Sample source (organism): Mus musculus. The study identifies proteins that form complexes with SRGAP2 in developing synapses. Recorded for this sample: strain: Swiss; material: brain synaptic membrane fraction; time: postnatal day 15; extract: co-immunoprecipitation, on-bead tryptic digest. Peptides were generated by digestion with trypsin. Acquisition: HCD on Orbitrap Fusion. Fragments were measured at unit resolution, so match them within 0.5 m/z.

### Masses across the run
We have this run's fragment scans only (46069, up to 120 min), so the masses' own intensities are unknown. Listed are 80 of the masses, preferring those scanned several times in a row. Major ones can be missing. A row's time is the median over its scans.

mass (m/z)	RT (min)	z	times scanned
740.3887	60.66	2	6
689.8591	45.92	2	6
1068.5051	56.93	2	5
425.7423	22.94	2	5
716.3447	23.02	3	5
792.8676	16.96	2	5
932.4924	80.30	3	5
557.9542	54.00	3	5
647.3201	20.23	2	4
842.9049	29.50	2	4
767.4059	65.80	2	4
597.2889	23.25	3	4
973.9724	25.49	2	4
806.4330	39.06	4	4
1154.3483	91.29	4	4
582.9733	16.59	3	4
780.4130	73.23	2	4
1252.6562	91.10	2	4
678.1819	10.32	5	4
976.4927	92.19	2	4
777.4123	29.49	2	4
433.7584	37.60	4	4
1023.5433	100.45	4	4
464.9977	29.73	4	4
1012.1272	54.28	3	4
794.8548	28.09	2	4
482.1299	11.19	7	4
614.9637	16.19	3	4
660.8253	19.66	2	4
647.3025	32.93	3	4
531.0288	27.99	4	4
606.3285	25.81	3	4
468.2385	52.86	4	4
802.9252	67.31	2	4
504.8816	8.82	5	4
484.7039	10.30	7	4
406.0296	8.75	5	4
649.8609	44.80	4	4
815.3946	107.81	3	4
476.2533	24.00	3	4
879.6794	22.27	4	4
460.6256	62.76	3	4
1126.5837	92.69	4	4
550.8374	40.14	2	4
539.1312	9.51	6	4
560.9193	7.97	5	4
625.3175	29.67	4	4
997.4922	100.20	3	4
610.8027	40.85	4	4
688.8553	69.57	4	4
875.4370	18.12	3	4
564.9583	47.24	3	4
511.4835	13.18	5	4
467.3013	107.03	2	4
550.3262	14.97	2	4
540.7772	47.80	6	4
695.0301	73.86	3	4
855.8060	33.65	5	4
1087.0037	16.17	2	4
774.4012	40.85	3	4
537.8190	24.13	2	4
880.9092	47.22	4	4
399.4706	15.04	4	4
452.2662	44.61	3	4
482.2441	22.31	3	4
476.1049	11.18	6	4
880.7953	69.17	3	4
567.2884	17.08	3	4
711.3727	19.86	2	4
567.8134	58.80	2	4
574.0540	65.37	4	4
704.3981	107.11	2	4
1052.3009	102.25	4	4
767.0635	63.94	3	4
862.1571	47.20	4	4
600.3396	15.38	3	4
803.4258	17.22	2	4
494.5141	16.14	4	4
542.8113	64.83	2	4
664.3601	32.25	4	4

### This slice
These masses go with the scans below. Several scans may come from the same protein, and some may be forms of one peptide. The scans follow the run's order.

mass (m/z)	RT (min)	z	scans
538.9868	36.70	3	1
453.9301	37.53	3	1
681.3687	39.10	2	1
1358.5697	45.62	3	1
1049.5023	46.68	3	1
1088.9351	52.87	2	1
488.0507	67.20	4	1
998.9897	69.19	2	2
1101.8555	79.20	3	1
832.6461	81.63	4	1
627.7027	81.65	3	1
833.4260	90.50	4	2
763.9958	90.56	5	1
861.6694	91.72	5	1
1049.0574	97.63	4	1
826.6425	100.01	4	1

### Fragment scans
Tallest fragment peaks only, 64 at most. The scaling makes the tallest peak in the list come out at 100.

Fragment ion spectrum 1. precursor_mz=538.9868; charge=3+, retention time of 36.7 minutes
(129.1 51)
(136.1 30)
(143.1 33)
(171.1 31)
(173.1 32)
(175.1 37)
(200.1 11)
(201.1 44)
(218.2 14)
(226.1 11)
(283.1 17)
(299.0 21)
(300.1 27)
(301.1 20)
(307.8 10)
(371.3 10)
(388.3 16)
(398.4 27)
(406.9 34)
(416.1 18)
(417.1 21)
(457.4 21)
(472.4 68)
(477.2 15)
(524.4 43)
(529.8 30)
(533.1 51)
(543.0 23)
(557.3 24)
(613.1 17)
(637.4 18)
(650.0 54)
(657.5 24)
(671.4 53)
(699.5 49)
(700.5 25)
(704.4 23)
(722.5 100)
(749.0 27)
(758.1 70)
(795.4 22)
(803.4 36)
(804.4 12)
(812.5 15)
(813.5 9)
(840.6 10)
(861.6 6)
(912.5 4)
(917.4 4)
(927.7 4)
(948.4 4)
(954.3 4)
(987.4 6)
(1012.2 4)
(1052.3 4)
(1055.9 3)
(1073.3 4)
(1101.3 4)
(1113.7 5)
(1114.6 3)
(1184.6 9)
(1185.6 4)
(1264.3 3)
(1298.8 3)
Rank 1: AEVTRFVPTALRVR
Match probability: 0.99
Peak identities: 173.1 a2, 175.1 y1, 201.1 b2, 283.1 b3-NH3, 300.1 b3, 307.8 y5++, 406.9 y7++, 472.4 y12+++, 529.8 y9++, 533.1 p-H2O+++, 557.3 b5, 671.4 b12++, 704.4 b6, 795.4 y7-NH3, 803.4 b7, 804.4 b7 M+1, 812.5 y7, 813.5 y7 M+1, 1185.6 b11, 1298.8 y11-NH3

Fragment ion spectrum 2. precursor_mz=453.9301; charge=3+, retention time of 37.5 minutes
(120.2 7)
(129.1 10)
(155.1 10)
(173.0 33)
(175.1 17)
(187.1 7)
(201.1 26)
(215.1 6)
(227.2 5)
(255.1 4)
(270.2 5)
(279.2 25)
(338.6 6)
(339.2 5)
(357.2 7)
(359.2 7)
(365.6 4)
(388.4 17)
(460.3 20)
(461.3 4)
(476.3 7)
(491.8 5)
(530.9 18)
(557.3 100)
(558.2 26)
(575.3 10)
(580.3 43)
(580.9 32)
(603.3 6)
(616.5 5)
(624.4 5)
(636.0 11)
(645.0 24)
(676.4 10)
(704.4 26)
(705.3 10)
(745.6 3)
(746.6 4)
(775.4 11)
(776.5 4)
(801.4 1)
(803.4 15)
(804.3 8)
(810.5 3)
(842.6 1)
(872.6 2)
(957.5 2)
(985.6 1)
Relative to scan 1, this peptide measures about 255.17 Da lighter. Shared peaks include that scan's b2, b6 and y1.
Rank 1: AEVTRFVPTALR
Match probability: 0.99
Peak identities: 120.2 F immonium, 173.0 a2, 175.1 y1, 201.1 b2, 279.2 b5++ or y5++, 359.2 y3, 460.3 y4, 461.3 y4 M+1, 530.9 y9++, 557.3 y5 or b5, 580.3 y10++, 636.0 y11-H2O++, 645.0 y11++, 676.4 a6, 704.4 b6, 705.3 b6 M+1, 775.4 a7, 803.4 y7 or b7

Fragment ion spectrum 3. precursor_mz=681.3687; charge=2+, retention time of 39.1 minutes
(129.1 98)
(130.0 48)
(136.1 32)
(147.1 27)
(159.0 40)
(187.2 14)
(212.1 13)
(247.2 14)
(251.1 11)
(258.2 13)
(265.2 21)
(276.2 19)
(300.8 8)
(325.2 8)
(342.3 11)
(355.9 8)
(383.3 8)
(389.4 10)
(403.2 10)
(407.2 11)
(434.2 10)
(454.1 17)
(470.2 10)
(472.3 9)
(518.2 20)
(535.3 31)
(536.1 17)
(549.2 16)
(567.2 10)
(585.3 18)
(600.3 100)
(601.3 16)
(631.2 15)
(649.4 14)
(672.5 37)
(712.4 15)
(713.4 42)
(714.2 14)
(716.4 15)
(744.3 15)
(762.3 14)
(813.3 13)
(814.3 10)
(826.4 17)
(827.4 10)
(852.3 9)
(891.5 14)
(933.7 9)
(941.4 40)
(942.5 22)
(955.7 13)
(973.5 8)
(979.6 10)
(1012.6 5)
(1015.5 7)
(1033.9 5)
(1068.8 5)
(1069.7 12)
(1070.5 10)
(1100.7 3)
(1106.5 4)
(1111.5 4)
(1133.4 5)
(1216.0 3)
Rank 1: EYKDIIPNIEK
Match probability: 0.99
Peak identities: 129.1 y1-H2O, 136.1 Y immonium, 147.1 y1, 265.2 a2, 276.2 y2, 300.8 y5++, 325.2 b5++, 403.2 b3-H2O, 518.2 b4-H2O, 535.3 y9++, 536.1 b4, 600.3 y5, 601.3 y5 M+1, 631.2 b5-H2O, 649.4 b5, 672.5 p-H2O++, 713.4 y6, 714.2 y6 M+1, 744.3 b6-H2O, 762.3 b6, 826.4 y7, 827.4 y7 M+1, 941.4 y8, 942.5 y8 M+1, 973.5 b8, 1069.7 y9, 1070.5 y9 M+1

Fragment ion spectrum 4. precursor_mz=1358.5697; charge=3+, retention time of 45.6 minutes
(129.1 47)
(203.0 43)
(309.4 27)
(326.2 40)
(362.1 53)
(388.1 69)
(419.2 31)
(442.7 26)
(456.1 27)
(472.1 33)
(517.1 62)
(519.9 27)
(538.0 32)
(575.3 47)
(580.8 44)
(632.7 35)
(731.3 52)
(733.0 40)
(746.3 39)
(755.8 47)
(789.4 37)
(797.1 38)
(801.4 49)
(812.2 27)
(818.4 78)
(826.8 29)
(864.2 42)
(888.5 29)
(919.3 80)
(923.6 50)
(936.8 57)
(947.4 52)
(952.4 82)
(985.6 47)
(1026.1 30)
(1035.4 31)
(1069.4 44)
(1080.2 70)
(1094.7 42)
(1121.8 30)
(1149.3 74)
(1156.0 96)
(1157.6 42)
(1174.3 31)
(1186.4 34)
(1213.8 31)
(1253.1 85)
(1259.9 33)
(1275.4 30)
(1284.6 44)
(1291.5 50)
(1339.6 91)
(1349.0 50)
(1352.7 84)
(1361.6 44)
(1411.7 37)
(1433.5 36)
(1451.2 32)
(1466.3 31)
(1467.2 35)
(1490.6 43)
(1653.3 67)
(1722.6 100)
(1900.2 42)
Rank 1: MAGQEIPEEGREVEEFSEEEDADDSDDSEAEKQSQK with an M+1 precursor
Match probability: 0.90
Peak identities: 129.1 y1-H2O, 203.0 b2, 309.4 y5++, 362.1 y3, 388.1 b4, 517.1 b5, 575.3 y10++, 797.1 y21+++, 818.4 y7, 826.8 y15++, 947.4 y8, 1121.8 y20++, 1259.9 y22++, 1361.6 b24++, 1722.6 y30++, 1900.2 b34++

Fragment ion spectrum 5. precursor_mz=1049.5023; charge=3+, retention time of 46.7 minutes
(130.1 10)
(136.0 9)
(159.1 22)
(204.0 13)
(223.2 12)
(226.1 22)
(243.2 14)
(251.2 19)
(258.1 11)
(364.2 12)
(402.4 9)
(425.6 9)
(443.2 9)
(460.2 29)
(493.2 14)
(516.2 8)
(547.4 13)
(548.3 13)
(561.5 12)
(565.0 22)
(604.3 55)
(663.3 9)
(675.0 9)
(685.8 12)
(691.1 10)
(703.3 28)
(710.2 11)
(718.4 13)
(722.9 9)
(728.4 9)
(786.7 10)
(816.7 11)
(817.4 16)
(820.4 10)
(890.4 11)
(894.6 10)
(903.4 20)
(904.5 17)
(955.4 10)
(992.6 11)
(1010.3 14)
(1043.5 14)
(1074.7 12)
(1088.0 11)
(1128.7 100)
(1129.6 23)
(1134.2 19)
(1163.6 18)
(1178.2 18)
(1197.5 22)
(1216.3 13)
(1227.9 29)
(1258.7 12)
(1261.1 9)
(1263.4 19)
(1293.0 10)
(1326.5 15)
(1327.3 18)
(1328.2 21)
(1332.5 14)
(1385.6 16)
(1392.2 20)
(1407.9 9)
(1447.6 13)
Rank 1: SYLEEAPERSEGVQDAQEPQSLVGSPSTR
Match probability: 0.99
Peak identities: 136.0 Y immonium, 223.2 a2, 251.2 b2, 258.1 y2-H2O, 364.2 b3, 460.2 y4, 493.2 b4, 516.2 y10++, 547.4 y5, 565.0 y11++, 604.3 y6, 675.0 b12++, 703.3 y7, 786.7 y15++ or y22+++, 903.4 y9, 1010.3 b18++, 1043.5 p-H2O+++, 1128.7 y11, 1129.6 y11 M+1, 1227.9 y23++, 1385.6 y13, 1392.2 y26++, 1447.6 b13

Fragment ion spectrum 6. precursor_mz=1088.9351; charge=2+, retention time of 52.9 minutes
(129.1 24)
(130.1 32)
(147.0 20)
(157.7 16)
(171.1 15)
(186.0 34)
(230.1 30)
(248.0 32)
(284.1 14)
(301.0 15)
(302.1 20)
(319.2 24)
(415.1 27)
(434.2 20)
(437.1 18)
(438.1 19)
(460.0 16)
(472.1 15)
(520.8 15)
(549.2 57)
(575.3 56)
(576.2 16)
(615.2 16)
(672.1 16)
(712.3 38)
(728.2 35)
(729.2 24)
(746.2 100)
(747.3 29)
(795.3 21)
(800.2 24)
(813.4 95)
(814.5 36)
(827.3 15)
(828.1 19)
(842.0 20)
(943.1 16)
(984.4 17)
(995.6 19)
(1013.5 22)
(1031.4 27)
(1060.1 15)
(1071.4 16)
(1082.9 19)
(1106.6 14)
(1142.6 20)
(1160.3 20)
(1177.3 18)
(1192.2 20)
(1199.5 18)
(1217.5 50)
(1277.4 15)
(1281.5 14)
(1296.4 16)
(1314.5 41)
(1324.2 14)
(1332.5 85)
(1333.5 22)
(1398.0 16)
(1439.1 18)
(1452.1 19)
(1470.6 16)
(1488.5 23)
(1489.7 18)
Rank 1: unassigned

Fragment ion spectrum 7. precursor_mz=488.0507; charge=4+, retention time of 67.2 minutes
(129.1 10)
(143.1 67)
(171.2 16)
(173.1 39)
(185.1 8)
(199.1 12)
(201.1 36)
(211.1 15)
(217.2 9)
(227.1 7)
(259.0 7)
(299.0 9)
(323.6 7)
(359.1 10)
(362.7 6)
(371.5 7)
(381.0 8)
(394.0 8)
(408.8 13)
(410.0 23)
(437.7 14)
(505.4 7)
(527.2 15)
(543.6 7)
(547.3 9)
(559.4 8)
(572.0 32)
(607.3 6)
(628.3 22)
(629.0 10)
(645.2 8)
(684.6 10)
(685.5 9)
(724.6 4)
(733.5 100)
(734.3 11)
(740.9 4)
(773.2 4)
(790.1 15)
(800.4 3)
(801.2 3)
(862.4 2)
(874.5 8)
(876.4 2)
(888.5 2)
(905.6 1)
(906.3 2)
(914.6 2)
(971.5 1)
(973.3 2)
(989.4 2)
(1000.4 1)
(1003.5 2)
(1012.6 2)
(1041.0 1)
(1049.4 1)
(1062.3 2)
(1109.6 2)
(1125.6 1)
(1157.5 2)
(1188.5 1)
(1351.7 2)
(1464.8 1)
Rank 1: AVSILPLLGHGVPRLPPGR
Match probability: 0.99
Peak identities: 143.1 a2, 171.2 b2, 362.7 y10+++, 527.2 y15+++, 543.6 y10++, 572.0 y11++, 628.3 b13++ or y12++, 684.6 y13++, 724.6 y14-H2O++, 733.5 y14++, 790.1 y15++, 874.5 y8-NH3

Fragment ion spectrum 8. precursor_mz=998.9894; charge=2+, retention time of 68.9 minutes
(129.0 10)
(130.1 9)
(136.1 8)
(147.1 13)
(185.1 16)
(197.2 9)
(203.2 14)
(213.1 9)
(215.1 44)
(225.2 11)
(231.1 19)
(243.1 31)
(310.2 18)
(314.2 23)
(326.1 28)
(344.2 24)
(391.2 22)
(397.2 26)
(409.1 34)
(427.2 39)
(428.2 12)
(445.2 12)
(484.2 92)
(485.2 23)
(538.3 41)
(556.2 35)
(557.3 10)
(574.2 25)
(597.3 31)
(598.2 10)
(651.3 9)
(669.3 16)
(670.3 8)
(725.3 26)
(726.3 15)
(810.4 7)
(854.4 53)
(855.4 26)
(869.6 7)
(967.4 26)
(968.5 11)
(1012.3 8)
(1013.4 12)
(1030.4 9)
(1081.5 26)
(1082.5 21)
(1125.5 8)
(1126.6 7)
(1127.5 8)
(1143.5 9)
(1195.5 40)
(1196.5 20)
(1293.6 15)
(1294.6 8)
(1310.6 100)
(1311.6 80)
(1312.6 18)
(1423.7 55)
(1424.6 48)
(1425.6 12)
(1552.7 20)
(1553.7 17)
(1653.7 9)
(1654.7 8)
Rank 1: ELTTEIDNNIEQISSYK
Match probability: 0.99
Peak identities: 129.0 y1-H2O, 136.1 Y immonium, 147.1 y1, 215.1 a2, 225.2 b2-H2O, 243.1 b2, 310.2 y2, 326.1 b3-H2O, 344.2 b3, 397.2 y3, 427.2 b4-H2O, 428.2 b4-H2O M+1, 445.2 b4, 484.2 y4, 485.2 y4 M+1, 556.2 b5-H2O, 557.3 b5-H2O M+1, 574.2 b5, 597.3 y5, 598.2 y5 M+1, 669.3 b6-H2O, 670.3 b6-H2O M+1, 725.3 y6, 726.3 y6 M+1, 854.4 y7, 855.4 y7 M+1, 967.4 y8, 968.5 y8 M+1, 1012.3 b9-H2O, 1013.4 b9-NH3, 1030.4 b9, 1081.5 y9, 1082.5 y9 M+1, 1125.5 b10-H2O, 1143.5 b10, 1195.5 y10, 1196.5 y10 M+1, 1293.6 y11-NH3, 1294.6 y11-NH3 M+1, 1310.6 y11, 1311.6 y11 M+1, 1423.7 y12, 1424.6 y12 M+1, 1552.7 y13, 1553.7 y13 M+1, 1653.7 y14, 1654.7 y14 M+1

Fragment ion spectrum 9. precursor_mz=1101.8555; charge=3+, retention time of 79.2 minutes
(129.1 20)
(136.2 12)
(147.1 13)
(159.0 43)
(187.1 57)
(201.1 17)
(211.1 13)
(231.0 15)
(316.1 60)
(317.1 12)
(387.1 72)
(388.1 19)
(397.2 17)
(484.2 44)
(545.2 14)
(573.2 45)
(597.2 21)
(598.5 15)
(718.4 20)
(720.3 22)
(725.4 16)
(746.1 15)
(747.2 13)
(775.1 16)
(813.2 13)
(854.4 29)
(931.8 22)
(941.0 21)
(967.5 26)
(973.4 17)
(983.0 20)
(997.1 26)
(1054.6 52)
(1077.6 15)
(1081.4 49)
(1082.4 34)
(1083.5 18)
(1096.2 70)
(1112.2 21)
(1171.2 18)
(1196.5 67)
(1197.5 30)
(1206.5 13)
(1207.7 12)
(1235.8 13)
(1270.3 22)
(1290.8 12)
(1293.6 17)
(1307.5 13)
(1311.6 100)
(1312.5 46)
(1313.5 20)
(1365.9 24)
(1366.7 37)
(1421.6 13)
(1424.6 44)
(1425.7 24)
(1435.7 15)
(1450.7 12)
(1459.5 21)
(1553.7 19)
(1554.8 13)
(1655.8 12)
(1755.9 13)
Against scan 8, the neutral mass is about 1306.58 Da heavier. The peaks in common include that scan's y1, y3, y4, y5, y6, y7, y8 and y9.
Rank 1: DAEAWFNEKSKELTTEIDN[+0.9840]NIEQISSYK
Match probability: 0.55
Alternative assignments: DAEAWFNEKSKELTTEIDNN[+0.9840]IEQISSYK [0.40]
Peak identities under the best match: 129.1 y1-H2O, 136.2 Y immonium, 147.1 y1, 159.0 W immonium, 187.1 b2, 316.1 b3, 387.1 b4, 388.1 b4 M+1, 397.2 y3, 484.2 y4, 545.2 a5, 573.2 b5, 597.2 y5, 718.4 b12++, 720.3 b6, 725.4 y6, 854.4 y7, 967.5 y8, 973.4 y24+++, 997.1 b17++ or y25+++, 1054.6 b18++, 1081.4 y9, 1082.4 y9 M+1, 1096.2 p-H2O+++, 1112.2 b19++, 1171.2 y20++, 1196.5 y10, 1197.5 y10 M+1, 1235.8 y21++, 1293.6 y11-H2O, 1311.6 y11, 1312.5 y11 M+1, 1424.6 y12, 1425.7 y12 M+1, 1435.7 b12, 1459.5 y24++, 1553.7 y13, 1554.8 y13 M+1, 1755.9 y15

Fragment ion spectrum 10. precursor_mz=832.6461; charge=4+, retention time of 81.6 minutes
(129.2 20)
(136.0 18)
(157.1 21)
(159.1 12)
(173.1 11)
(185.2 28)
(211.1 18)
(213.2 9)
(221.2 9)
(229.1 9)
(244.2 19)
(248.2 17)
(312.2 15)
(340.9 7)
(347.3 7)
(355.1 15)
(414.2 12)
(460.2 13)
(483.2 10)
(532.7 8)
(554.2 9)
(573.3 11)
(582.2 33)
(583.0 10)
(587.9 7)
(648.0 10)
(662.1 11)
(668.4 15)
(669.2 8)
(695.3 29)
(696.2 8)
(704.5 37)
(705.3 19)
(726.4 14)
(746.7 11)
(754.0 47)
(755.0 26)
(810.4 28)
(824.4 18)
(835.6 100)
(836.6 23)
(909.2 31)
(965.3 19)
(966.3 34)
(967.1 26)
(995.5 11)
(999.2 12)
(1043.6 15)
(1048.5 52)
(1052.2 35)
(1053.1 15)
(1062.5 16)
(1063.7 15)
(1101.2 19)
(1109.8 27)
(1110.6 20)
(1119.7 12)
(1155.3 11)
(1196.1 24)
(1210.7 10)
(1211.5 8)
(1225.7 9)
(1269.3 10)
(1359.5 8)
Rank 1: TDEHVIDQGDDGDNFYVIERGTYDILVTK
Match probability: 0.99
Peak identities: 129.2 y1-H2O, 136.0 Y immonium, 248.2 y2, 347.3 y3, 460.2 y4, 483.2 b4, 573.3 y5, 582.2 b5, 583.0 b5 M+1, 648.0 y11++, 695.3 b6, 696.2 b6 M+1, 704.5 y12++, 754.0 y13++, 810.4 b7, 835.6 y14++, 909.2 y15++, 966.3 y16++, 995.5 b9, 1052.2 y18++, 1109.8 y19++, 1225.7 b11

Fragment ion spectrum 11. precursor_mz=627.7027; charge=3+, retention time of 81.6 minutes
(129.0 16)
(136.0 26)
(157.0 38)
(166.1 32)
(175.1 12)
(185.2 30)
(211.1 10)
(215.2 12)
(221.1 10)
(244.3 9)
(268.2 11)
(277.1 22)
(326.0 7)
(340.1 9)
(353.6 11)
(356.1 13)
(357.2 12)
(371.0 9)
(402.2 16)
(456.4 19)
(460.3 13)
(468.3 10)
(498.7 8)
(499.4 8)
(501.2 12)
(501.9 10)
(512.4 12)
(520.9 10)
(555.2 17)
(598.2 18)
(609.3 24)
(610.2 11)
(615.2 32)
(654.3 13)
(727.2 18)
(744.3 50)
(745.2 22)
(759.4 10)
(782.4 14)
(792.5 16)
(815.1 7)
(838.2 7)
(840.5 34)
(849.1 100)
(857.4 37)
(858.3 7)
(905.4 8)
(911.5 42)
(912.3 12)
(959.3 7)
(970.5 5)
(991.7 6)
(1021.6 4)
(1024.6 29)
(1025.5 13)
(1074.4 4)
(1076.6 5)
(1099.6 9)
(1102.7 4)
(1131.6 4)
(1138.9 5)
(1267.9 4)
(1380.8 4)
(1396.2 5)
Rank 1: ALLTRVQEILENVQVR
Match probability: 0.99
Peak identities: 157.0 a2 or y1-H2O, 175.1 y1, 185.2 b2, 402.2 y3, 456.4 b8++, 501.2 y4, 555.2 b5, 598.2 y5-NH3 or y15-H2O+++, 615.2 y5, 654.3 b6, 727.2 y6-NH3, 744.3 y6, 745.2 y6 M+1, 782.4 b7, 792.5 y13++, 849.1 y14++, 857.4 y7, 858.3 y7 M+1, 905.4 y15++, 911.5 b8, 912.3 b8 M+1, 970.5 y8, 1024.6 b9, 1025.5 b9 M+1, 1099.6 y9, 1380.8 b12

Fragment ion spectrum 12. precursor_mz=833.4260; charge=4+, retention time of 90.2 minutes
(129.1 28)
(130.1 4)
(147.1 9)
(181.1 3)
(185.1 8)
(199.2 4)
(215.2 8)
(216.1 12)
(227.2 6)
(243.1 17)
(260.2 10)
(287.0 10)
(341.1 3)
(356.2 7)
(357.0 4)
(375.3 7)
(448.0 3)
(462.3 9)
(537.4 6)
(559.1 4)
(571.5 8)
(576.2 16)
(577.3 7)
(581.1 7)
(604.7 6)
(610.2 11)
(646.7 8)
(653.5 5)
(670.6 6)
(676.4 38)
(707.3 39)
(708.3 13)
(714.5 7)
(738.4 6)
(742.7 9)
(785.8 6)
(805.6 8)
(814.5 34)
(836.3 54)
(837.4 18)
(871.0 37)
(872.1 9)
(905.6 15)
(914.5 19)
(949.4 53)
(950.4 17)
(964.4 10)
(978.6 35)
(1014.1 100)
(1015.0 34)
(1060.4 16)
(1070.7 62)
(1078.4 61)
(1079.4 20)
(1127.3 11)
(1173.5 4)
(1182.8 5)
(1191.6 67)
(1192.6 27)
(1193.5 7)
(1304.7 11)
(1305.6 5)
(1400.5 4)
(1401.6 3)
Rank 1: IVKPNGEKPDEFESGISQALLELEMNSDLK
Match probability: 0.99
Peak identities: 129.1 y1-H2O, 147.1 y1, 185.1 a2, 243.1 y2-NH3, 260.2 y2, 341.1 b3, 375.3 y3, 462.3 y4, 576.2 y5, 577.3 y5 M+1, 610.2 b17+++, 676.4 b19+++, 707.3 y6, 708.3 y6 M+1, 738.4 b7, 742.7 b13++, 785.8 b14++, 814.5 b15++, 836.3 y7, 837.4 y7 M+1, 871.0 b16++, 905.6 b17-H2O++, 914.5 b17++, 949.4 y8, 950.4 y8 M+1, 978.6 b18++, 1014.1 b19++, 1060.4 y9-H2O, 1070.7 b20++, 1078.4 y9, 1079.4 y9 M+1, 1127.3 b21++ or y20++, 1173.5 y10-H2O, 1191.6 y10 or b22++, 1304.7 y11, 1305.6 y11 M+1

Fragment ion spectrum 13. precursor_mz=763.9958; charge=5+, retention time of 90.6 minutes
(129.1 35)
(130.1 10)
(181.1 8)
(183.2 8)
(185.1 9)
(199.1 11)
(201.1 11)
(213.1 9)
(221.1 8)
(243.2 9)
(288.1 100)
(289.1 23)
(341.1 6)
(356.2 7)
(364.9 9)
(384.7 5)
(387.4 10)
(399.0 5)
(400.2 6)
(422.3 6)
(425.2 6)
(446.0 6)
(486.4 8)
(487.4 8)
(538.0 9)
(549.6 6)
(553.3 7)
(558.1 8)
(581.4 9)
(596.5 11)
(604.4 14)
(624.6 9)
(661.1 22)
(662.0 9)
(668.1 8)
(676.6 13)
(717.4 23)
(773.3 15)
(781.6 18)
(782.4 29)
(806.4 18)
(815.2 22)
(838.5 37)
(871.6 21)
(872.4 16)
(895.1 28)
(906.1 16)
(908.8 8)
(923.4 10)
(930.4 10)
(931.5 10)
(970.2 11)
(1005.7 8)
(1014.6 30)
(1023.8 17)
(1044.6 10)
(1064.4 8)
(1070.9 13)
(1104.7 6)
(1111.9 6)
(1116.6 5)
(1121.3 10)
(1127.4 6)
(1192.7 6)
Rank 1: IVKPN[+0.9840]GEKPDEFESGISQALLELEM[+15.9949]NSDLKAQLR
Match probability: 0.85
Peak identities: 185.1 a2, 213.1 b2, 288.1 y2, 341.1 b3, 364.9 y6++, 422.3 y7++, 487.4 y4, 553.3 b5, 596.5 y10++, 661.1 y11++, 717.4 y12++, 815.2 b15++ or y22-H2O+++, 838.5 y14++, 871.6 b16++, 895.1 y15++, 906.1 b17-H2O++, 930.4 y8, 970.2 b18-H2O++, 1005.7 b19-H2O++, 1014.6 b19++, 1044.6 y9, 1070.9 b20++

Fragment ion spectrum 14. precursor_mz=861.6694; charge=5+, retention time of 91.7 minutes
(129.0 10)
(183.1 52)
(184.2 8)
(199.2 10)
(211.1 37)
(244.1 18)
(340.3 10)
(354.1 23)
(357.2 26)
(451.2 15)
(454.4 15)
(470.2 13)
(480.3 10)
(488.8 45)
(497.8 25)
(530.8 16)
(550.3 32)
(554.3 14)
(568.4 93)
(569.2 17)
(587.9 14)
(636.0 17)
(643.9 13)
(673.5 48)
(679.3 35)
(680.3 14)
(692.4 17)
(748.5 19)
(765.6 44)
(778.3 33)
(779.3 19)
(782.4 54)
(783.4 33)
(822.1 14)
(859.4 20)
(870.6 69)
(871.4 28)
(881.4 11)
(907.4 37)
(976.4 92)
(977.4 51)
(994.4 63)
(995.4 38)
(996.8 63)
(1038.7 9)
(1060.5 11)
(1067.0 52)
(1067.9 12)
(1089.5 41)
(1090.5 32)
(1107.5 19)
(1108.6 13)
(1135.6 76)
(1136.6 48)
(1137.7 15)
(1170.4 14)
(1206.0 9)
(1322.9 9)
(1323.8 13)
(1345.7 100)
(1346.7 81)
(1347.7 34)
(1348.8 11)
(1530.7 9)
Rank 1: NAQHVEVESIPLPDMPHAPSNILIQDIPLPGAQPPSILKK
Match probability: 0.90
Peak identities: 129.0 y1-H2O, 340.3 b6++, 451.2 b4, 454.4 b8++, 497.8 b9++, 550.3 b5, 554.3 b10++, 568.4 y11++, 673.5 y13++, 679.3 b6, 680.3 b6 M+1, 765.6 b14++, 778.3 b7, 779.3 b7 M+1, 782.4 y7, 783.4 y7 M+1, 907.4 b8, 976.4 b9-H2O, 977.4 b9-H2O M+1, 994.4 b9, 995.4 b9 M+1, 996.8 y28+++, 1038.7 y10, 1089.5 b10-H2O or b30+++, 1107.5 b10, 1108.6 b10 M+1, 1135.6 y11, 1136.6 y11 M+1, 1170.4 y22++ or y33-H2O+++, 1206.0 y23++, 1322.9 y25++, 1345.7 y13, 1346.7 y13 M+1

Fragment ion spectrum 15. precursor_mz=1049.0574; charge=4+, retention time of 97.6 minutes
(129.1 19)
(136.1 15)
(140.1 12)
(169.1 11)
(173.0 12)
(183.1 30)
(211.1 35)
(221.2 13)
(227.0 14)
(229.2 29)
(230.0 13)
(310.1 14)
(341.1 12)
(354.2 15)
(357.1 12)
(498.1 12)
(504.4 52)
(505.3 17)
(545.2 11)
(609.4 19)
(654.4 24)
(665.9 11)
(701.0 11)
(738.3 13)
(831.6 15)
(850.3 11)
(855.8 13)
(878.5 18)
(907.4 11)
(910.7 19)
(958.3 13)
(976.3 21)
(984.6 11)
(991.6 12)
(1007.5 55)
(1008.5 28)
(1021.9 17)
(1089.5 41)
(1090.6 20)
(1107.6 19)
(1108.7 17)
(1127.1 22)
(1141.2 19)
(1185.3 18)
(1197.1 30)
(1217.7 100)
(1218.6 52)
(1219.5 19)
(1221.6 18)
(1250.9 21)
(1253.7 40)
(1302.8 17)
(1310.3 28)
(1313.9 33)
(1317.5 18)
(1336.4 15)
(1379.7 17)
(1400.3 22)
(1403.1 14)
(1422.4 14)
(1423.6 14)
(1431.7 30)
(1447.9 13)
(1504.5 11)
Rank 1: NAQHVEVESIPLPDM[+15.9949]PHAPSNILIQDIPLPGAQPPSILK with an M+1 precursor
Match probability: 0.85
Peak identities: 129.1 y1-H2O, 169.1 b2-NH3, 498.1 b9++, 504.4 y10++, 609.4 y12++, 654.4 y6, 665.9 y13++, 907.4 b8, 910.7 y9, 991.6 b18++, 1007.5 y10, 1008.5 y10 M+1, 1089.5 b10-H2O, 1090.6 b10-H2O M+1, 1107.6 b10, 1108.7 b10 M+1, 1197.1 b22++, 1217.7 y12, 1218.6 y12 M+1, 1253.7 b23++, 1310.3 b24++, 1317.5 b12, 1431.7 b26++

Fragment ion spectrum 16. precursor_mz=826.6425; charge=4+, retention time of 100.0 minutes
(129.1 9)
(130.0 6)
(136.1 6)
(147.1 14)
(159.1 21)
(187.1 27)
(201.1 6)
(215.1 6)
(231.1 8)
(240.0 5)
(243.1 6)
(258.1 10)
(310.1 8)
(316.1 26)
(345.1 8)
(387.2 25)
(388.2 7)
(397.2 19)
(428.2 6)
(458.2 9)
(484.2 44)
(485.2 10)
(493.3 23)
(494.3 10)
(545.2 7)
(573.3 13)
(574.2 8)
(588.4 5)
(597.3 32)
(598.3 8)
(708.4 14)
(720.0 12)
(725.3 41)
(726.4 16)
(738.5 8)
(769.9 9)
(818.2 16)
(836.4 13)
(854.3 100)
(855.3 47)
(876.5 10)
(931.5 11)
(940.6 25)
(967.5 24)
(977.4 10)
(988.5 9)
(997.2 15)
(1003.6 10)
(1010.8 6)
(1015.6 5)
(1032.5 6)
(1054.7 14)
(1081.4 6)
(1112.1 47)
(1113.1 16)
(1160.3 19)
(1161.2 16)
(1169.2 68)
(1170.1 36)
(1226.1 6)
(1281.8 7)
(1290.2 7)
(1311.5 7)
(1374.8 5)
Against scan 8, the neutral mass is about 1306.58 Da heavier. The peaks in common include that scan's y2, y3, y4, y5, y6, y7, y8 and y9.
Rank 1: DAEAWFN[+0.9840]EKSKELTTEIDNNIEQISSYK
Match probability: 0.60
Alternative assignments: DAEAWFNEKSKELTTEIDN[+0.9840]NIEQISSYK [0.20]; DAEAWFNEKSKELTTEIDNN[+0.9840]IEQISSYK [0.10]
Peak identities under the best match: 129.1 y1-H2O, 136.1 Y immonium, 147.1 y1, 159.1 W immonium, 187.1 b2, 310.1 y2, 316.1 b3, 387.2 b4, 388.2 b4 M+1, 397.2 y3, 428.2 y7++, 484.2 y4, 485.2 y4 M+1, 573.3 b5, 597.3 y5, 725.3 y6, 726.4 y6 M+1, 836.4 y7-H2O, 854.3 y7, 855.3 y7 M+1, 876.5 b15++, 967.5 y8, 988.5 b17-H2O++, 997.2 b17++ or y25+++, 1081.4 y9, 1112.1 b19++, 1169.2 b20++, 1290.2 b22++

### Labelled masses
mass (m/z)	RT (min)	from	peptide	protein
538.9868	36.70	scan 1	AEVTRFVPTALRVR	Wbp11
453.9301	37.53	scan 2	AEVTRFVPTALR	Wbp11
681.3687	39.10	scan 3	EYKDIIPNIEK	Mrps15
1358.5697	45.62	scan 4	MAGQEIPEEGREVEEFSEEEDADDSDDSEAEKQSQK with an M+1 precursor	Wbp11
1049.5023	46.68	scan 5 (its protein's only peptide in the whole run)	SYLEEAPERSEGVQDAQEPQSLVGSPSTR	Arhgef12 (rests on one peptide)
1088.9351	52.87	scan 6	no label	-
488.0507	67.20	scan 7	AVSILPLLGHGVPRLPPGR	Wbp11
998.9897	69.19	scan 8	ELTTEIDNNIEQISSYK	KRT10 of Homo sapiens (or a close relative), a contaminant
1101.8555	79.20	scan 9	DAEAWFNEKSKELTTEIDN[+0.9840]NIEQISSYK (site uncertain)	KRT10 of Homo sapiens (or a close relative), a contaminant
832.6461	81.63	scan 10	TDEHVIDQGDDGDNFYVIERGTYDILVTK	Prkar2a
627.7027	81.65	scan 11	ALLTRVQEILENVQVR	Ccp110
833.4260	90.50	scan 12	IVKPNGEKPDEFESGISQALLELEMNSDLK	Rps7
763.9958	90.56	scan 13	IVKPN[+0.9840]GEKPDEFESGISQALLELEM[+15.9949]NSDLKAQLR	Rps7
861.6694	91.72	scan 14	NAQHVEVESIPLPDMPHAPSNILIQDIPLPGAQPPSILKK	Wbp11
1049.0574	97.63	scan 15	NAQHVEVESIPLPDM[+15.9949]PHAPSNILIQDIPLPGAQPPSILK with an M+1 precursor	Wbp11
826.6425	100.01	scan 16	DAEAWFN[+0.9840]EKSKELTTEIDNNIEQISSYK (site uncertain)	KRT10 of Homo sapiens (or a close relative), a contaminant

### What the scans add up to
- Scans 1, 2, 4, 7, 14 and 15: 6 peptides of WW domain-binding protein 11 (Wbp11, Q923D5). These scans cover residues 130-169, 179-197, 337-372 and 573-586 of its 641 residues.
- Scans 8, 9 and 16: 2 peptides of Keratin, type I cytoskeletal 10 (KRT10, P13645, Homo sapiens), a common contaminant. These scans cover residues 335-362 of its 584 residues.
- Scans 12 and 13: 2 peptides of Small ribosomal subunit protein eS7 (Rps7, P62082). These scans cover residues 8-41 of its 194 residues.